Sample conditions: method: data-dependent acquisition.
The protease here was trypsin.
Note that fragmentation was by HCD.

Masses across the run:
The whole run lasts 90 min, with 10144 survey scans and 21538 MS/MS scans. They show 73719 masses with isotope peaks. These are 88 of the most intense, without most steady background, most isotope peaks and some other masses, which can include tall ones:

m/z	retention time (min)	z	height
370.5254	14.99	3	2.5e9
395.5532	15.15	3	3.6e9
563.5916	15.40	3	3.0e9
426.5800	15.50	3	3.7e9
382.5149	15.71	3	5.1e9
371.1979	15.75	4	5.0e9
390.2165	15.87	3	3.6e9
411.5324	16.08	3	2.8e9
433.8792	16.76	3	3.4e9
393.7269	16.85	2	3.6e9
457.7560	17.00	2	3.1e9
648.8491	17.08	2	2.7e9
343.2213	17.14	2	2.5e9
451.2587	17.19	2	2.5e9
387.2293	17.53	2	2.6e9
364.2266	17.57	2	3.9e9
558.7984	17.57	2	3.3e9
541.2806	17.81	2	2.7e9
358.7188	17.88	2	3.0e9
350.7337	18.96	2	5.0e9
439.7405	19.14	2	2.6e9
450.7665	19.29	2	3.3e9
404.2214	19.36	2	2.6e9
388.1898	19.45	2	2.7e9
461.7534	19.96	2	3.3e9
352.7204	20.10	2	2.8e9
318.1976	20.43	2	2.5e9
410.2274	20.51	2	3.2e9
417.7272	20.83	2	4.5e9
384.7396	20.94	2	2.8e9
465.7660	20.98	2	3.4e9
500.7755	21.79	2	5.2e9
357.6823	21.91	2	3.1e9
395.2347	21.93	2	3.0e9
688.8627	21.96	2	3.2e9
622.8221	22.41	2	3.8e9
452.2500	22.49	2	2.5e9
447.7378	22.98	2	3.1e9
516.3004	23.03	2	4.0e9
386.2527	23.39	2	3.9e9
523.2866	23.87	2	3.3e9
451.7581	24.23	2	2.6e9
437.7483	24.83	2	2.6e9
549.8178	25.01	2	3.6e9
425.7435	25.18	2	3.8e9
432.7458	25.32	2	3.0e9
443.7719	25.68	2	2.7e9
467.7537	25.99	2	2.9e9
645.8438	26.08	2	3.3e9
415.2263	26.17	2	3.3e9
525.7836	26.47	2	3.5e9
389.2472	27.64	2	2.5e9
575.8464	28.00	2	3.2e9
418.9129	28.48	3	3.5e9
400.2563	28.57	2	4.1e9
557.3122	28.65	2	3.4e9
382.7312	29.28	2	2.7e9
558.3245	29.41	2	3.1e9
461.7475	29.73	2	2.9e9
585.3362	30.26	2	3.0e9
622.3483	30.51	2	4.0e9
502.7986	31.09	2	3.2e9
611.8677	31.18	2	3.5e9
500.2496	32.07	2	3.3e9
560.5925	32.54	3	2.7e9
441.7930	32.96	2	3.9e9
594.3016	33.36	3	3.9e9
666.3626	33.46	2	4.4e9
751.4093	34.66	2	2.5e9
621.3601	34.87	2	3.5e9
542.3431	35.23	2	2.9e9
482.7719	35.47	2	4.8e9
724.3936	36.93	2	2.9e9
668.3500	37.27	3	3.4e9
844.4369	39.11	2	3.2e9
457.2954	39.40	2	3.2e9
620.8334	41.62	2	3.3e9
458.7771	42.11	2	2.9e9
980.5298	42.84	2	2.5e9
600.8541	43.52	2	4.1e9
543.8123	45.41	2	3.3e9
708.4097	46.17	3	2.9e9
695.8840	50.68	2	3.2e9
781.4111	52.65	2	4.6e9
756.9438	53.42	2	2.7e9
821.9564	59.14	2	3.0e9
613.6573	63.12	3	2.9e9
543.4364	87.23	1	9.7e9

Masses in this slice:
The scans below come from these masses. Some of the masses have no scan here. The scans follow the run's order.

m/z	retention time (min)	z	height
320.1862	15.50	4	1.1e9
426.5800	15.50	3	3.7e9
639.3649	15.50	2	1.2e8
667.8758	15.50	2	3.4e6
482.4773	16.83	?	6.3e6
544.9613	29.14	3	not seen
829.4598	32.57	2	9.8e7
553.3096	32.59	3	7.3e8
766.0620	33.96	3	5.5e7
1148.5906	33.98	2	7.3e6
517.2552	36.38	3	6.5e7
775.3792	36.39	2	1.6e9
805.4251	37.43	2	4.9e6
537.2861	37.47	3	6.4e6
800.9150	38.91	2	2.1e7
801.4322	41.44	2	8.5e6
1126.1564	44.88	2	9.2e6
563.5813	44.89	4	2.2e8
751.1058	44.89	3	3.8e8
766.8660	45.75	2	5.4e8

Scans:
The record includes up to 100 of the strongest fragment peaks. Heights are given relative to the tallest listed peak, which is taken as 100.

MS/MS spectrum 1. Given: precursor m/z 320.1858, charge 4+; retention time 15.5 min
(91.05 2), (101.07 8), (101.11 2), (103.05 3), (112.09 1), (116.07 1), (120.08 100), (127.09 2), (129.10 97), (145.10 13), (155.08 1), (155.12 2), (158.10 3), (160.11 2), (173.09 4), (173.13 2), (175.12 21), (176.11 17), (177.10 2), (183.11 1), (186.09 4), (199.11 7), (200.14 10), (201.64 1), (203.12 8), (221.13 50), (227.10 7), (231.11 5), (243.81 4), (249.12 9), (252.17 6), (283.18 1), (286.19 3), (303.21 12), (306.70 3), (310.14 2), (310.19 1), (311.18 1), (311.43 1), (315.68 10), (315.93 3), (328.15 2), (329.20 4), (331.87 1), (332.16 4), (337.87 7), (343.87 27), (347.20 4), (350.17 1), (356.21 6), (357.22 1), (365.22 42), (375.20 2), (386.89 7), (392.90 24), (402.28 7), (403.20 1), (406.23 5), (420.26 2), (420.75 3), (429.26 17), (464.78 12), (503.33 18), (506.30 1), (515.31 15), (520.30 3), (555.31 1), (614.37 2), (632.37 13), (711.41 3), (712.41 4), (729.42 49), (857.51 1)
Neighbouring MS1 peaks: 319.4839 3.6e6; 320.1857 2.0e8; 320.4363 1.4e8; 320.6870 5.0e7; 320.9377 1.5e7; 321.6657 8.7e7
Suggested sequence: TFTAKPETVKR
Confidence: firm
Ions assigned: 175.12 [y1 +R], 303.21 [y2 +K], 402.28 [y3 +V], 201.64 [y3^2], 503.33 [y4 +T], 252.17 [y4^2], 632.37 [y5 +E], 729.42 [y6 +P], 365.22 [y6^2], 243.81 [y6^3], 857.51 [y7 +K], 429.26 [y7^2], 464.78 [y8^2 +A], 310.19 [y8^3], 515.31 [y9^2 +T], 343.87 [y9^3], 392.90 [y10^3 +F], 249.12 [b2 +TF], 350.17 [b3 +T], 286.19 [y2-NH3], 614.37 [y5-H2O], 711.41 [y6-H2O], 356.21 [y6-H2O^2], 420.26 [y7-H2O^2], 420.75 [y7-NH3^2], 506.30 [y9-H2O^2], 231.11 [b2-H2O], 332.16 [b3-H2O], 403.20 [b4-H2O], 221.13 [a2], 315.68 [p-H2O^4], 145.10 [TA-CO internal], 155.08 [TA-H2O internal], 173.09 [TA internal], 199.11 [PE-CO internal], 200.14 [AK internal], 227.10 [PE internal], 310.14 [PET-H2O internal], 328.15 [PET internal], 555.31 [PETVK internal], 101.11 [Imm-K], 112.09 [Imm-R-NH3], 120.08 [Imm-F], 315.93 [p-H2O^4 isotope]

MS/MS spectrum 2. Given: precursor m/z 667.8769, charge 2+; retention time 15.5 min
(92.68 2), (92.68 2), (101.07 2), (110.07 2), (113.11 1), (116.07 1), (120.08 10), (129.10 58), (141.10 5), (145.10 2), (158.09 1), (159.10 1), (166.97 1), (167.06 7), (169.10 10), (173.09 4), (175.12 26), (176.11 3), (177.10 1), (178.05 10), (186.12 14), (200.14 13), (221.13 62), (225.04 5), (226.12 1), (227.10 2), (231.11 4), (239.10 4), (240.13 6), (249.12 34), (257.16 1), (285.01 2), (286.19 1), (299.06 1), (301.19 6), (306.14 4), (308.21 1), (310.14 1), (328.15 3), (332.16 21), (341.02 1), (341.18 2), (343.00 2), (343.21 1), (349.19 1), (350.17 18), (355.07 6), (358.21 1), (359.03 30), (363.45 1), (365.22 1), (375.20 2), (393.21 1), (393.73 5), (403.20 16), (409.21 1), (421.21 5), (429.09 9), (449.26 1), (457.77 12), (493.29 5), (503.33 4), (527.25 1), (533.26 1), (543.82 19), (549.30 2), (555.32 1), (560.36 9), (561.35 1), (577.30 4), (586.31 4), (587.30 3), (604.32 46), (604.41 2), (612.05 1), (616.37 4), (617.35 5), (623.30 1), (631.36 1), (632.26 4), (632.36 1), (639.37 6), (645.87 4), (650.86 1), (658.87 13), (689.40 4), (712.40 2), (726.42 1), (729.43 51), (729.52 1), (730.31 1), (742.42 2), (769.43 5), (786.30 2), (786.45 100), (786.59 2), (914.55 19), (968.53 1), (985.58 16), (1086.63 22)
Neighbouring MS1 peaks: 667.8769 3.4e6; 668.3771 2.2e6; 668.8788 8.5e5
Suggested sequence: TFTAKPE(cam)TVKR
Confidence: tentative
Close rivals: TFTAKPETVK(cam)R (speculative)
The peaks do not settle the modification site.
Ions assigned for the leading candidate: 175.12 [y1 +R], 503.33 [y4 +TVK], 689.40 [y5 +E(cam)], 786.45 [y6 +P], 393.73 [y6^2], 914.55 [y7 +K], 457.77 [y7^2], 985.58 [y8 +A], 493.29 [y8^2], 1086.63 [y9 +T], 543.82 [y9^2], 617.35 [y10^2 +F], 249.12 [b2 +TF], 350.17 [b3 +T], 421.21 [b4 +A], 549.30 [b5 +K], 158.09 [y1-NH3], 286.19 [y2-NH3], 769.43 [y6-NH3], 449.26 [y7-NH3^2], 231.11 [b2-H2O], 332.16 [b3-H2O], 403.20 [b4-H2O], 221.13 [a2], 393.21 [a4], 658.87 [p-H2O^2], 145.10 [TA-CO internal], 173.09 [TA internal], 200.14 [AK internal], 301.19 [TAK internal], 120.08 [Imm-F]

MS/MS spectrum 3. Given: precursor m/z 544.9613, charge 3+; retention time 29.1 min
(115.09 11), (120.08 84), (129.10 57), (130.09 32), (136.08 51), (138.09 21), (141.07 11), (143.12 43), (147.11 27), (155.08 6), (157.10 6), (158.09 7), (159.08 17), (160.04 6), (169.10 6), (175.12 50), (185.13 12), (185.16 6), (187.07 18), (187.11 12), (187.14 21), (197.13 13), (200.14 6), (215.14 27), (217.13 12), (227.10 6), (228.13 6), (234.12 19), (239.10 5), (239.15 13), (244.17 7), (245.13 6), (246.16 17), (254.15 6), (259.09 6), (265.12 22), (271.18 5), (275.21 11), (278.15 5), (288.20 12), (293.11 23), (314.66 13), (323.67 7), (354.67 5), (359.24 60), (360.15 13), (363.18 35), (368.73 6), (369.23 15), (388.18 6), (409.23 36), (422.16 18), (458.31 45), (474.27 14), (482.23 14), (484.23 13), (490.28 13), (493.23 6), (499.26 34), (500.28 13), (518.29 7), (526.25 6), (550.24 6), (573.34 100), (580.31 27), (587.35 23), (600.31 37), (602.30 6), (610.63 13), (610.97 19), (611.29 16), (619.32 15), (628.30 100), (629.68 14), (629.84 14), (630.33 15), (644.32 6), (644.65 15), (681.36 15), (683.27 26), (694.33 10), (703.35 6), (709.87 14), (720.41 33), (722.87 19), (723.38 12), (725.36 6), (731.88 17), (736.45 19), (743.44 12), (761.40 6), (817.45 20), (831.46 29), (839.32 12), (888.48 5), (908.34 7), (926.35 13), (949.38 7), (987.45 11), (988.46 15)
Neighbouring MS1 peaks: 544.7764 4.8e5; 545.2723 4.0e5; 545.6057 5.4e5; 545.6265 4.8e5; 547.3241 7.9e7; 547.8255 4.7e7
Suggested sequence: ITLNM(ox)GVGEAIAD(cam)KK
Confidence: tentative
Ions assigned: 147.11 [y1 +K], 275.21 [y2 +K], 518.29 [y4 +AD(cam)], 831.46 [y7 +EAI], 888.48 [y8 +G], 709.87 [y13^2], 215.14 [b2 +IT], 129.10 [y1-H2O], 130.09 [y1-NH3], 644.32 [y12-H2O^2], 197.13 [b2-H2O], 187.14 [a2]

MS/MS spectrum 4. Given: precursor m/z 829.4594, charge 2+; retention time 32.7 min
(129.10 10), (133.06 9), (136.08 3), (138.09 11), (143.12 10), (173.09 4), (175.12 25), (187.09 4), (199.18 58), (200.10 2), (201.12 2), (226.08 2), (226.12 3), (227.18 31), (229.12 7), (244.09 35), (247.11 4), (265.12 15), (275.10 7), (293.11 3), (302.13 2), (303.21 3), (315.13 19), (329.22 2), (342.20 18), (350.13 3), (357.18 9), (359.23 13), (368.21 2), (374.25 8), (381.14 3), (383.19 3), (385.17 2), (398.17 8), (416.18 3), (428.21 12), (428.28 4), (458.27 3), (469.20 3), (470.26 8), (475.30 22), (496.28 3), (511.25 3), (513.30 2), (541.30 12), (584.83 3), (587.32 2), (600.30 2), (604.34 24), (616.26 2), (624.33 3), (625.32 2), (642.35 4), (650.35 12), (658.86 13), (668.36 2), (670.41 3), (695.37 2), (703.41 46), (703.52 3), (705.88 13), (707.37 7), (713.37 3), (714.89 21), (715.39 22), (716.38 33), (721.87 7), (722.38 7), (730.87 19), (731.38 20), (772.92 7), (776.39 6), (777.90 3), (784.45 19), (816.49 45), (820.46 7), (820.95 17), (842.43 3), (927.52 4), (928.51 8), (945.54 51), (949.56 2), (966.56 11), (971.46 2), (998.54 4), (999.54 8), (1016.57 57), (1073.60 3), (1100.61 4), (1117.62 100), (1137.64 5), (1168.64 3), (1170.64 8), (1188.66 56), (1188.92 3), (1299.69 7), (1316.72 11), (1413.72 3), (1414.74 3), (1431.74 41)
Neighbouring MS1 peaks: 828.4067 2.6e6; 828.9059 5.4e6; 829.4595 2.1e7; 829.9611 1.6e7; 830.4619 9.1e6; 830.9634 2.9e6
Suggested sequence: LIDQATAEIVETAKR
Confidence: firm
Ions assigned: 175.12 [y1 +R], 303.21 [y2 +K], 374.25 [y3 +A], 475.30 [y4 +T], 604.34 [y5 +E], 703.41 [y6 +V], 816.49 [y7 +I], 945.54 [y8 +E], 1016.57 [y9 +A], 1117.62 [y10 +T], 1188.66 [y11 +A], 1316.72 [y12 +Q], 658.86 [y12^2], 1431.74 [y13 +D], 716.38 [y13^2], 772.92 [y14^2 +I], 227.18 [b2 +LI], 342.20 [b3 +D], 470.26 [b4 +Q], 541.30 [b5 +A], 642.35 [b6 +T], 713.37 [b7 +A], 842.43 [b8 +E], 458.27 [y4-NH3], 927.52 [y8-H2O], 928.51 [y8-NH3], 999.54 [y9-NH3], 1170.64 [y11-H2O], 1299.69 [y12-NH3], 650.35 [y12-NH3^2], 1413.72 [y13-H2O], 707.37 [y13-H2O^2], 624.33 [b6-H2O], 625.32 [b6-NH3], 695.37 [b7-H2O], 199.18 [a2], 513.30 [a5], 820.46 [p-H2O^2], 820.95 [p-NH3^2], 173.09 [AT internal], 200.10 [QA internal], 201.12 [ID-CO internal], 229.12 [ID internal], 244.09 [DQ internal], 302.13 [TAE internal], 315.13 [DQA internal], 357.18 [IDQ internal], 416.18 [DQAT internal], 428.21 [IDQA internal]

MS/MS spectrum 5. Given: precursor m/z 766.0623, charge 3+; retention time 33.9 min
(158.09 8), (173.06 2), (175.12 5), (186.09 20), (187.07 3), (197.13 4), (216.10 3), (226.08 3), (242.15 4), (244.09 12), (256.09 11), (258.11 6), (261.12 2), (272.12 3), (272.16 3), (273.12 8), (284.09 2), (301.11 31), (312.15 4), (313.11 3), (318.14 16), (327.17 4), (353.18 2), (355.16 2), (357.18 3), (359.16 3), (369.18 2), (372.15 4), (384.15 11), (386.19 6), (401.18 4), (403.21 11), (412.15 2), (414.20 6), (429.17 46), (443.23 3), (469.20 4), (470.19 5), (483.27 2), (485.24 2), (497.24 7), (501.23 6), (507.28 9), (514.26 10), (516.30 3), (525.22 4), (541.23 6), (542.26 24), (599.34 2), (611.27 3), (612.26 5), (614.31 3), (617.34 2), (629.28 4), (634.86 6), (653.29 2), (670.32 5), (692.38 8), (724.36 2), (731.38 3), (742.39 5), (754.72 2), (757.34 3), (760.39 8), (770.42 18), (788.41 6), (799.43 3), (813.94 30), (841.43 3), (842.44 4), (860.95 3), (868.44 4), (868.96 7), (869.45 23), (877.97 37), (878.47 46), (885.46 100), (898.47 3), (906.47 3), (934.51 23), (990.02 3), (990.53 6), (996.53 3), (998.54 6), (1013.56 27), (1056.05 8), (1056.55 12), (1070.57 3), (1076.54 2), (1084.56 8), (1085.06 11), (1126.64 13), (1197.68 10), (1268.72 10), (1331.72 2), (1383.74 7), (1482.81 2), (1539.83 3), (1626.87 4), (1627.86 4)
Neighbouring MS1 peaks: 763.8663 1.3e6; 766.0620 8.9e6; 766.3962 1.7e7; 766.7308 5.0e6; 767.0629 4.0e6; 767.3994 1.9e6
Suggested sequence: (cam)-AGDQIQSGVDAAIKPGNTLPMR
Confidence: good
Ions assigned: 175.12 [y1 +R], 403.21 [y3 +PM], 516.30 [y4 +L], 617.34 [y5 +T], 731.38 [y6 +N], 788.41 [y7 +G], 885.46 [y8 +P], 443.23 [y8^2], 1013.56 [y9 +K], 507.28 [y9^2], 1126.64 [y10 +I], 1197.68 [y11 +A], 599.34 [y11^2], 1268.72 [y12 +A], 634.86 [y12^2], 1383.74 [y13 +D], 692.38 [y13^2], 1482.81 [y14 +V], 1539.83 [y15 +G], 770.42 [y15^2], 1626.87 [y16 +S], 813.94 [y16^2], 877.97 [y17^2 +Q], 934.51 [y18^2 +I], 998.54 [y19^2 +Q], 1056.05 [y20^2 +D], 1084.56 [y21^2 +G], 186.09 [b2 +(cam)-AG], 301.11 [b3 +D], 429.17 [b4 +Q], 542.26 [b5 +I], 670.32 [b6 +Q], 757.34 [b7 +S], 386.19 [y3-NH3], 868.44 [y8-NH3], 996.53 [y9-NH3], 868.96 [y17-H2O^2], 869.45 [y17-NH3^2], 990.02 [y19-NH3^2], 412.15 [b4-NH3], 525.22 [b5-NH3], 653.29 [b6-NH3], 158.09 [a2], 273.12 [a3], 401.18 [a4], 514.26 [a5], 760.39 [p-NH3^3], 173.06 [GD internal], 187.07 [DA internal], 216.10 [QS internal], 242.15 [QI internal], 244.09 [DQ internal], 258.11 [DAA internal], 272.12 [GVD internal], 357.18 [DQI internal], 359.16 [SGVD internal], 414.20 [GDQI internal], 485.24 [DQIQ internal], 878.47 [y17^2 isotope], 990.53 [y19-NH3^2 isotope], 1056.55 [y20^2 isotope], 1085.06 [y21^2 isotope]

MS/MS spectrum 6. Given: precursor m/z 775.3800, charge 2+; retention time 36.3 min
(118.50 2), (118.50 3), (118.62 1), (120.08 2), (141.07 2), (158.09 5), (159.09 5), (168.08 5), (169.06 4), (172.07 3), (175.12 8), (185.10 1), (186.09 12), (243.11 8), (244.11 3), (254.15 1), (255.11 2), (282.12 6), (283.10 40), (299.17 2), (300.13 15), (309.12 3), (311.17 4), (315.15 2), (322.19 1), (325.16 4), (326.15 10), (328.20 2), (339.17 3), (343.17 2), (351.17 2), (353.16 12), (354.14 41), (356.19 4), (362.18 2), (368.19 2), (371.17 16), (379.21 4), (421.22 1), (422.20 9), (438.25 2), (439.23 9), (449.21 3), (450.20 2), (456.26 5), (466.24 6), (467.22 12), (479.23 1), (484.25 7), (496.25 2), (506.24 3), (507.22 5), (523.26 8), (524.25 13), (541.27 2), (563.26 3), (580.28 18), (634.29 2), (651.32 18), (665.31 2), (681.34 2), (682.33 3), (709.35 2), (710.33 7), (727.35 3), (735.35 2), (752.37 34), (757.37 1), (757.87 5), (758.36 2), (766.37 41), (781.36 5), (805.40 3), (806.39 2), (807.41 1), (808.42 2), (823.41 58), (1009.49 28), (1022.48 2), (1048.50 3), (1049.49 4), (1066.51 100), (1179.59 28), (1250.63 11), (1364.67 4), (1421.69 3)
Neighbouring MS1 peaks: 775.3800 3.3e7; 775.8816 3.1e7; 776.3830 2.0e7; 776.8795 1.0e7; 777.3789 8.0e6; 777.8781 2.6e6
Suggested sequence: QGNALGWATAGGSGFR
Confidence: firm
Ions assigned: 175.12 [y1 +R], 322.19 [y2 +F], 379.21 [y3 +G], 466.24 [y4 +S], 523.26 [y5 +G], 580.28 [y6 +G], 651.32 [y7 +A], 752.37 [y8 +T], 823.41 [y9 +A], 1009.49 [y10 +W], 1066.51 [y11 +G], 1179.59 [y12 +L], 1250.63 [y13 +A], 1364.67 [y14 +N], 1421.69 [y15 +G], 186.09 [b2 +QG], 300.13 [b3 +N], 371.17 [b4 +A], 484.25 [b5 +L], 541.27 [b6 +G], 727.35 [b7 +W], 362.18 [y3-NH3], 449.21 [y4-NH3], 506.24 [y5-NH3], 563.26 [y6-NH3], 634.29 [y7-NH3], 735.35 [y8-NH3], 805.40 [y9-H2O], 1048.50 [y11-H2O], 168.08 [b2-H2O], 169.06 [b2-NH3], 282.12 [b3-H2O], 283.10 [b3-NH3], 353.16 [b4-H2O], 354.14 [b4-NH3], 467.22 [b5-NH3], 524.25 [b6-NH3], 709.35 [b7-H2O], 710.33 [b7-NH3], 781.36 [b8-NH3], 158.09 [a2], 343.17 [a4], 456.26 [a5], 766.37 [p-H2O^2], 172.07 [GN internal], 243.11 [GNA internal], 244.11 [GW internal], 299.17 [NAL internal], 315.15 [GWA internal], 356.19 [GNAL internal], 120.08 [Imm-F], 159.09 [Imm-W]

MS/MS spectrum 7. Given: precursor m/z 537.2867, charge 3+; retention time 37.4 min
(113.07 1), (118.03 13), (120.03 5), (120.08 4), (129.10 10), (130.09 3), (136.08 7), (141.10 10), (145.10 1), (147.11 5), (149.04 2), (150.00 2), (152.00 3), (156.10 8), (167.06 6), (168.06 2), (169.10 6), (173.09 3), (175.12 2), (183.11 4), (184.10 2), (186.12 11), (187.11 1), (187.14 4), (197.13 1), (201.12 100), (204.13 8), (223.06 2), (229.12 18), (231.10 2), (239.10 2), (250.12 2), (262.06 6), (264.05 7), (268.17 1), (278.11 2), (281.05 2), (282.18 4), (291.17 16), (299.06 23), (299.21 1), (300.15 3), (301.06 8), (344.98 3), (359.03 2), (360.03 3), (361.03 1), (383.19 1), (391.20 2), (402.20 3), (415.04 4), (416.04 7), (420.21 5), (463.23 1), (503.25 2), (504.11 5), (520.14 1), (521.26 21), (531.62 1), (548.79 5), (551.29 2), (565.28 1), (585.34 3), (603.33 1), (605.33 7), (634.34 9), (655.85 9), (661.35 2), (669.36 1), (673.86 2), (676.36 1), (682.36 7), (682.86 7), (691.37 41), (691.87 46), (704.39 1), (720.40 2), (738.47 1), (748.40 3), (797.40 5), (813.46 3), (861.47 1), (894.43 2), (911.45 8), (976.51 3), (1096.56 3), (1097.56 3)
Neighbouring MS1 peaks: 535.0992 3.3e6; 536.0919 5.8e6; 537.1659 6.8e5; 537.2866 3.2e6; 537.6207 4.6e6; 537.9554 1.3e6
Suggested sequence: DIATLK(cam)NYITESGK
Confidence: good
Ions assigned: 147.11 [y1 +K], 204.13 [y2 +G], 291.17 [y3 +S], 420.21 [y4 +E], 521.26 [y5 +T], 634.34 [y6 +I], 797.40 [y7 +Y], 911.45 [y8 +N], 1096.56 [y9 +K(cam)], 548.79 [y9^2], 605.33 [y10^2 +L], 655.85 [y11^2 +T], 691.37 [y12^2 +A], 229.12 [b2 +DI], 300.15 [b3 +A], 976.51 [b8], 129.10 [y1-H2O], 130.09 [y1-NH3], 186.12 [y2-H2O], 187.11 [y2-NH3], 402.20 [y4-H2O], 503.25 [y5-H2O], 682.86 [y12-NH3^2], 383.19 [b4-H2O], 201.12 [a2], 531.62 [p-NH3^3], 145.10 [AT-CO internal], 173.09 [AT internal], 231.10 [TE internal], 250.12 [NY-CO internal], 278.11 [NY internal], 299.21 [LK(cam) internal], 391.20 [NYI internal], 463.23 [K(cam)NY internal], 136.08 [Imm-Y], 691.87 [y12^2 isotope], 1097.56 [y9 isotope]

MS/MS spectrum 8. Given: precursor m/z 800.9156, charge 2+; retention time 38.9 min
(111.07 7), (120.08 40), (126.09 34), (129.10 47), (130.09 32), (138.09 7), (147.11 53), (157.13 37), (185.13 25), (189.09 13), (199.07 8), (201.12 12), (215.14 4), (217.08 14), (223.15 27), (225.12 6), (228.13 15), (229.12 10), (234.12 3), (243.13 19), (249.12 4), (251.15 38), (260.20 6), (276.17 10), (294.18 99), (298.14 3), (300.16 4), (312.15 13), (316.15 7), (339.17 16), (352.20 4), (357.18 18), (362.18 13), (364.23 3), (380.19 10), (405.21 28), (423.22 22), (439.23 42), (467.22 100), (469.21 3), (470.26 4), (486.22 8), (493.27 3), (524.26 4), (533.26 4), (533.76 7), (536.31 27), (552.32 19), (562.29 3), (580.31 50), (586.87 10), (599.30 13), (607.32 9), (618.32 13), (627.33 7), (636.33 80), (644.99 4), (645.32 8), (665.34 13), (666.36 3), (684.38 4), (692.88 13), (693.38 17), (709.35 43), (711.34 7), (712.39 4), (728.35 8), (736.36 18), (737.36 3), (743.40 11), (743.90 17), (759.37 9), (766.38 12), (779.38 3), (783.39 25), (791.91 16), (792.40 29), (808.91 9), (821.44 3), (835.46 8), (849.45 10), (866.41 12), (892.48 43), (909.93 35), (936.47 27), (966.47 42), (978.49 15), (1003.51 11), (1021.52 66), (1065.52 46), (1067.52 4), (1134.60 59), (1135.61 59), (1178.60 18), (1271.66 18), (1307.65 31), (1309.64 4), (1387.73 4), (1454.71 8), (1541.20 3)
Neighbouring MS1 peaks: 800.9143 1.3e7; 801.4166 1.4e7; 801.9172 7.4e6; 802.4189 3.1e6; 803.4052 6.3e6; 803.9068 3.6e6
Suggested sequence: DTLHLEGK(ac)ELEFK
Confidence: tentative
Close rivals: DTIHLEGK(ac)ELEFK (tentative)
The sequence fits with Ile and with Leu.
Ions assigned for the leading candidate: 147.11 [y1 +K], 294.18 [y2 +F], 423.22 [y3 +E], 536.31 [y4 +L], 665.34 [y5 +E], 835.46 [y6 +K(ac)], 892.48 [y7 +G], 1021.52 [y8 +E], 1134.60 [y9 +L], 1271.66 [y10 +H], 636.33 [y10^2], 692.88 [y11^2 +L], 743.40 [y12^2 +T], 217.08 [b2 +DT], 467.22 [b4 +LH], 580.31 [b5 +L], 709.35 [b6 +E], 766.38 [b7 +G], 936.47 [b8 +K(ac)], 1065.52 [b9 +E], 533.26 [b9^2], 1178.60 [b10 +L], 1307.65 [b11 +E], 1454.71 [b12 +F], 129.10 [y1-H2O], 130.09 [y1-NH3], 276.17 [y2-H2O], 405.21 [y3-H2O], 1003.51 [y8-H2O], 627.33 [y10-H2O^2], 199.07 [b2-H2O], 312.15 [b3-H2O], 562.29 [b5-H2O], 524.26 [b9-H2O^2], 645.32 [b11-H2O^2], 189.09 [a2], 439.23 [a4], 552.32 [a5], 791.91 [p-H2O^2], 792.40 [p-NH3^2], 215.14 [TL internal], 223.15 [LH-CO internal], 225.12 [LE-H2O internal], 228.13 [GK(ac) internal], 243.13 [LE internal], 251.15 [LH internal], 300.16 [K(ac)E internal], 339.17 [EGK(ac)-H2O internal], 352.20 [TLH internal], 357.18 [EGK(ac) internal], 362.18 [HLE-H2O internal], 364.23 [LHL internal], 380.19 [HLE internal], 470.26 [LEGK(ac) internal], 486.22 [EGK(ac)E internal], 493.27 [LHLE internal], 120.08 [Imm-F], 126.09 [Imm-K(ac)-NH3], 693.38 [y11^2 isotope], 743.90 [y12^2 isotope], 1135.61 [y9 isotope]

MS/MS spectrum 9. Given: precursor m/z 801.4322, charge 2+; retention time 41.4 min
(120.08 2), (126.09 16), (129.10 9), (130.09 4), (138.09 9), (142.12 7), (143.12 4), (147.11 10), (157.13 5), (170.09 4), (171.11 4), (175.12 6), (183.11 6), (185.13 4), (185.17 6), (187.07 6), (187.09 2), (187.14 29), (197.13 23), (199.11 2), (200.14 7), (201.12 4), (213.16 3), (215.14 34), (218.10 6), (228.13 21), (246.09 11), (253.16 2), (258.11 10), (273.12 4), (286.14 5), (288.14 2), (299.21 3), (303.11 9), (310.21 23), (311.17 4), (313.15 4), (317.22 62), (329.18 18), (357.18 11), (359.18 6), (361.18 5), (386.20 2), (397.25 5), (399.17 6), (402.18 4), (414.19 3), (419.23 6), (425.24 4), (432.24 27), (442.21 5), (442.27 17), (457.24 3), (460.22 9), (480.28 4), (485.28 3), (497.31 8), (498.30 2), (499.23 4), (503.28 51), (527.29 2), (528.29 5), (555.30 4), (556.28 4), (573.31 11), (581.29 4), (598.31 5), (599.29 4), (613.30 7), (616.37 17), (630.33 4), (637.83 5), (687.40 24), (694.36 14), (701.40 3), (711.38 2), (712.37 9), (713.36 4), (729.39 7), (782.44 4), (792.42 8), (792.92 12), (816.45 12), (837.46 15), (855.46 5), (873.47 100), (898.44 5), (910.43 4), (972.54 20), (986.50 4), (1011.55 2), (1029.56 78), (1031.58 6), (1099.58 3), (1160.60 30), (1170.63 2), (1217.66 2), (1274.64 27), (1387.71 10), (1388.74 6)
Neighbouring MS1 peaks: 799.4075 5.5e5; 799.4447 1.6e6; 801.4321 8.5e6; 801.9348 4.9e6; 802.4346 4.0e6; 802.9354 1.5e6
Suggested sequence: ITLNMGVGEAIADK(ac)K
Confidence: good
Ions assigned: 147.11 [y1 +K], 317.22 [y2 +K(ac)], 432.24 [y3 +D], 503.28 [y4 +A], 616.37 [y5 +I], 687.40 [y6 +A], 816.45 [y7 +E], 873.47 [y8 +G], 972.54 [y9 +V], 1029.56 [y10 +G], 1160.60 [y11 +M], 1274.64 [y12 +N], 637.83 [y12^2], 1387.71 [y13 +L], 694.36 [y13^2], 215.14 [b2 +IT], 442.27 [b4 +LN], 573.31 [b5 +M], 630.33 [b6 +G], 729.39 [b7 +V], 986.50 [b10 +GEA], 1099.58 [b11 +I], 1170.63 [b12 +A], 129.10 [y1-H2O], 130.09 [y1-NH3], 299.21 [y2-H2O], 485.28 [y4-H2O], 855.46 [y8-H2O], 1011.55 [y10-H2O], 197.13 [b2-H2O], 310.21 [b3-H2O], 425.24 [b4-NH3], 555.30 [b5-H2O], 556.28 [b5-NH3], 613.30 [b6-NH3], 711.38 [b7-H2O], 712.37 [b7-NH3], 898.44 [b9-NH3], 187.14 [a2], 701.40 [a7], 792.42 [p-H2O^2], 792.92 [p-NH3^2], 157.13 [AI-CO internal], 185.13 [AI internal], 187.07 [GE internal], 200.14 [LN-CO internal], 218.10 [NM-CO internal], 228.13 [LN internal], 246.09 [NM internal], 258.11 [GEA internal], 286.14 [DK(ac) internal], 288.14 [MGV internal], 303.11 [NMG internal], 311.17 [TLN-H2O internal], 329.18 [TLN internal], 357.18 [ADK(ac) internal], 359.18 [LNM internal], 402.18 [NMGV internal], 460.22 [TLNM internal], 126.09 [Imm-K(ac)-NH3], 143.12 [Imm-K(ac)]

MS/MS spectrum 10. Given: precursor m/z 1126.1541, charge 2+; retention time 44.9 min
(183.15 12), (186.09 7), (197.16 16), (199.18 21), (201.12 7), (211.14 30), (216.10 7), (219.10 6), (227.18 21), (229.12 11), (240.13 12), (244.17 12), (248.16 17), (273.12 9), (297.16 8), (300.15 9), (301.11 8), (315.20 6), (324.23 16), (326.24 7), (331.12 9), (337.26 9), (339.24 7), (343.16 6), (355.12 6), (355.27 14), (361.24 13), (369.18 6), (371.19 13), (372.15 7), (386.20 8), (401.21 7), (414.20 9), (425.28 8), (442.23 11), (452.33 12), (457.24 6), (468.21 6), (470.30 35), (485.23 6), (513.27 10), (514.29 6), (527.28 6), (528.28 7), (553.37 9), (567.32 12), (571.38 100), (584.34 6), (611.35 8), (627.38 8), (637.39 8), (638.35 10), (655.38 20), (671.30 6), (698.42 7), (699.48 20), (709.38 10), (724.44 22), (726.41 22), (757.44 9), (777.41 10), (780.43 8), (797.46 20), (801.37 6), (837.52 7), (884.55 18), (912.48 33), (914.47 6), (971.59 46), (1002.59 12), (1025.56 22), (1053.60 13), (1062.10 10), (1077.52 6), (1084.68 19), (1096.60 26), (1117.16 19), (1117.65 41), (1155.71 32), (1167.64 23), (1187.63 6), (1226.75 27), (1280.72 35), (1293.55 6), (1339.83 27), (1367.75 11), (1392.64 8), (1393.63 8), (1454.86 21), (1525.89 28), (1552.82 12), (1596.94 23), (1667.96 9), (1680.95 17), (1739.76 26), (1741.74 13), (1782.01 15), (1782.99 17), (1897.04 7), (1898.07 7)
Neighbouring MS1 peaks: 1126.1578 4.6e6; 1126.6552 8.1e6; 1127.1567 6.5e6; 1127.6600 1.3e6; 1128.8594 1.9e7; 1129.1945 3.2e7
Suggested sequence: KLLDNAAADLAAISGQKPLITK
Confidence: firm
Ions assigned: 248.16 [y2 +TK], 361.24 [y3 +I], 571.38 [y5 +PL], 699.48 [y6 +K], 884.55 [y8 +GQ], 971.59 [y9 +S], 1084.68 [y10 +I], 1155.71 [y11 +A], 1226.75 [y12 +A], 1339.83 [y13 +L], 1454.86 [y14 +D], 1525.89 [y15 +A], 1596.94 [y16 +A], 1667.96 [y17 +A], 1782.01 [y18 +N], 1897.04 [y19 +D], 1062.10 [y21^2 +LL], 355.27 [b3 +KLL], 470.30 [b4 +D], 584.34 [b5 +N], 655.38 [b6 +A], 726.41 [b7 +A], 797.46 [b8 +A], 912.48 [b9 +D], 1025.56 [b10 +L], 1096.60 [b11 +A], 1167.64 [b12 +A], 1280.72 [b13 +I], 1367.75 [b14 +S], 1552.82 [b16 +GQ], 1680.95 [b17 +K], 553.37 [y5-H2O], 1053.60 [y21-NH3^2], 337.26 [b3-H2O], 567.32 [b5-NH3], 638.35 [b6-NH3], 709.38 [b7-NH3], 780.43 [b8-NH3], 627.38 [a6], 698.42 [a7], 1117.16 [p-H2O^2], 1117.65 [p-NH3^2], 183.15 [PL-CO internal], 186.09 [NA internal], 199.18 [LL-CO internal], 201.12 [IS internal], 211.14 [PL internal], 227.18 [LL internal], 229.12 [LD internal], 273.12 [SGQ internal], 300.15 [ADL internal], 301.11 [DNA internal], 324.23 [PLI internal], 339.24 [KPL internal], 343.16 [LDN internal], 371.19 [AADL internal], 372.15 [DNAA internal], 386.20 [ISGQ internal], 401.21 [SGQK internal], 414.20 [LDNA internal], 425.28 [PLIT internal]

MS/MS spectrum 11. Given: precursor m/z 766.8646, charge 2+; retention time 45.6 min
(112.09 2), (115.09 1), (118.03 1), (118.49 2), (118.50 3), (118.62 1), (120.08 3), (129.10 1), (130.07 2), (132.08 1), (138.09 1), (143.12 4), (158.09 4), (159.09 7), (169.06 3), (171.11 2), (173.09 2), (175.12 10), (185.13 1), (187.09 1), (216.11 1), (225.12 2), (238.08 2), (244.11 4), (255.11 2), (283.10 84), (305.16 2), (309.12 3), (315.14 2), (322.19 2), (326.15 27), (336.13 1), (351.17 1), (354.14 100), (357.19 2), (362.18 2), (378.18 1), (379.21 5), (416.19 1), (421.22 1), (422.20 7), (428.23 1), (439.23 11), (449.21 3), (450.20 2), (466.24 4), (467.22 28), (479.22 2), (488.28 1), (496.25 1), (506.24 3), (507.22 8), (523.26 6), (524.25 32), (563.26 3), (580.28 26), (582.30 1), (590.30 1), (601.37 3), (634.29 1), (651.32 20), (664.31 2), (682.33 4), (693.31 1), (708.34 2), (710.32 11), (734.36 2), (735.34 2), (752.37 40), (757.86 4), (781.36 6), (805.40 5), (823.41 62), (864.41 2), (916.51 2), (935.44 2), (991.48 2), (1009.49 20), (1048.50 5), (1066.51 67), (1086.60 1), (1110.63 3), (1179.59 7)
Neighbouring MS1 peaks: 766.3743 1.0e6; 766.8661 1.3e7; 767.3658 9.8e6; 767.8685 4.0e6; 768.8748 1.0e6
Against scan 6, the neutral mass is about 17.03 Da lighter. Recurring here: scan 6's y5, y6, y7, y8, y9, y10, y11 and y12. Moved by the same mass: that scan's b2 to 169.06, b3 to 283.10, b4 to 354.14, b5 to 467.22, b6 to 524.25.
Suggested sequence: (pyro)-QGNALGWATAGGSGFR
Confidence: firm
Ions assigned: 175.12 [y1 +R], 322.19 [y2 +F], 379.21 [y3 +G], 466.24 [y4 +S], 523.26 [y5 +G], 580.28 [y6 +G], 651.32 [y7 +A], 752.37 [y8 +T], 823.41 [y9 +A], 1009.49 [y10 +W], 1066.51 [y11 +G], 1179.59 [y12 +L], 590.30 [y12^2], 169.06 [b2 +(pyro)-QG], 283.10 [b3 +N], 354.14 [b4 +A], 467.22 [b5 +L], 524.25 [b6 +G], 710.32 [b7 +W], 781.36 [b8 +A], 158.09 [y1-NH3], 305.16 [y2-NH3], 362.18 [y3-NH3], 563.26 [y6-NH3], 634.29 [y7-NH3], 734.36 [y8-H2O], 735.34 [y8-NH3], 805.40 [y9-H2O], 991.48 [y10-H2O], 1048.50 [y11-H2O], 336.13 [b4-H2O], 449.21 [b5-H2O], 450.20 [b5-NH3], 506.24 [b6-H2O], 507.22 [b6-NH3], 864.41 [b9-H2O], 935.44 [b10-H2O], 255.11 [a3], 326.15 [a4], 439.23 [a5], 496.25 [a6], 682.33 [a7], 757.86 [p-H2O^2], 143.12 [LG-CO internal], 171.11 [LG internal], 173.09 [AT internal], 185.13 [AL internal], 216.11 [GW-CO internal], 244.11 [GW internal], 315.14 [GWA internal], 357.19 [LGW internal], 416.19 [GWAT internal], 428.23 [ALGW internal], 112.09 [Imm-R-NH3], 120.08 [Imm-F], 159.09 [Imm-W]

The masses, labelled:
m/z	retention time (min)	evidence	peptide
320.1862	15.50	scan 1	TFTAKPETVKR
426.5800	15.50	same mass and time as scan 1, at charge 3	TFTAKPETVKR
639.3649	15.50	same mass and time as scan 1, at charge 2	TFTAKPETVKR
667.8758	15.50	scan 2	TFTAKPE(cam)TVKR (only a guess)
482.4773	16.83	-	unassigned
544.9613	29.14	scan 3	ITLNM(ox)GVGEAIAD(cam)KK (uncertain)
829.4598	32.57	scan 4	LIDQATAEIVETAKR
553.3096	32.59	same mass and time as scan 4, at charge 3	LIDQATAEIVETAKR
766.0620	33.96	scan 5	(cam)-AGDQIQSGVDAAIKPGNTLPMR
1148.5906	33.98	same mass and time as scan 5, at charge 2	(cam)-AGDQIQSGVDAAIKPGNTLPMR
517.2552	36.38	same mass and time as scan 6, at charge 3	QGNALGWATAGGSGFR
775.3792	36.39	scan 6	QGNALGWATAGGSGFR
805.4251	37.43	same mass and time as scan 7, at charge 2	DIATLK(cam)NYITESGK
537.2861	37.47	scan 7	DIATLK(cam)NYITESGK
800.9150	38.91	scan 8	DTLHLEGK(ac)ELEFK (I or L uncertain)
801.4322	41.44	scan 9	ITLNMGVGEAIADK(ac)K
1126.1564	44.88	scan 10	KLLDNAAADLAAISGQKPLITK
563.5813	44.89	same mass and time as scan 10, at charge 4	KLLDNAAADLAAISGQKPLITK
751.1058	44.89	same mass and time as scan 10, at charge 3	KLLDNAAADLAAISGQKPLITK
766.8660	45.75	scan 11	(pyro)-QGNALGWATAGGSGFR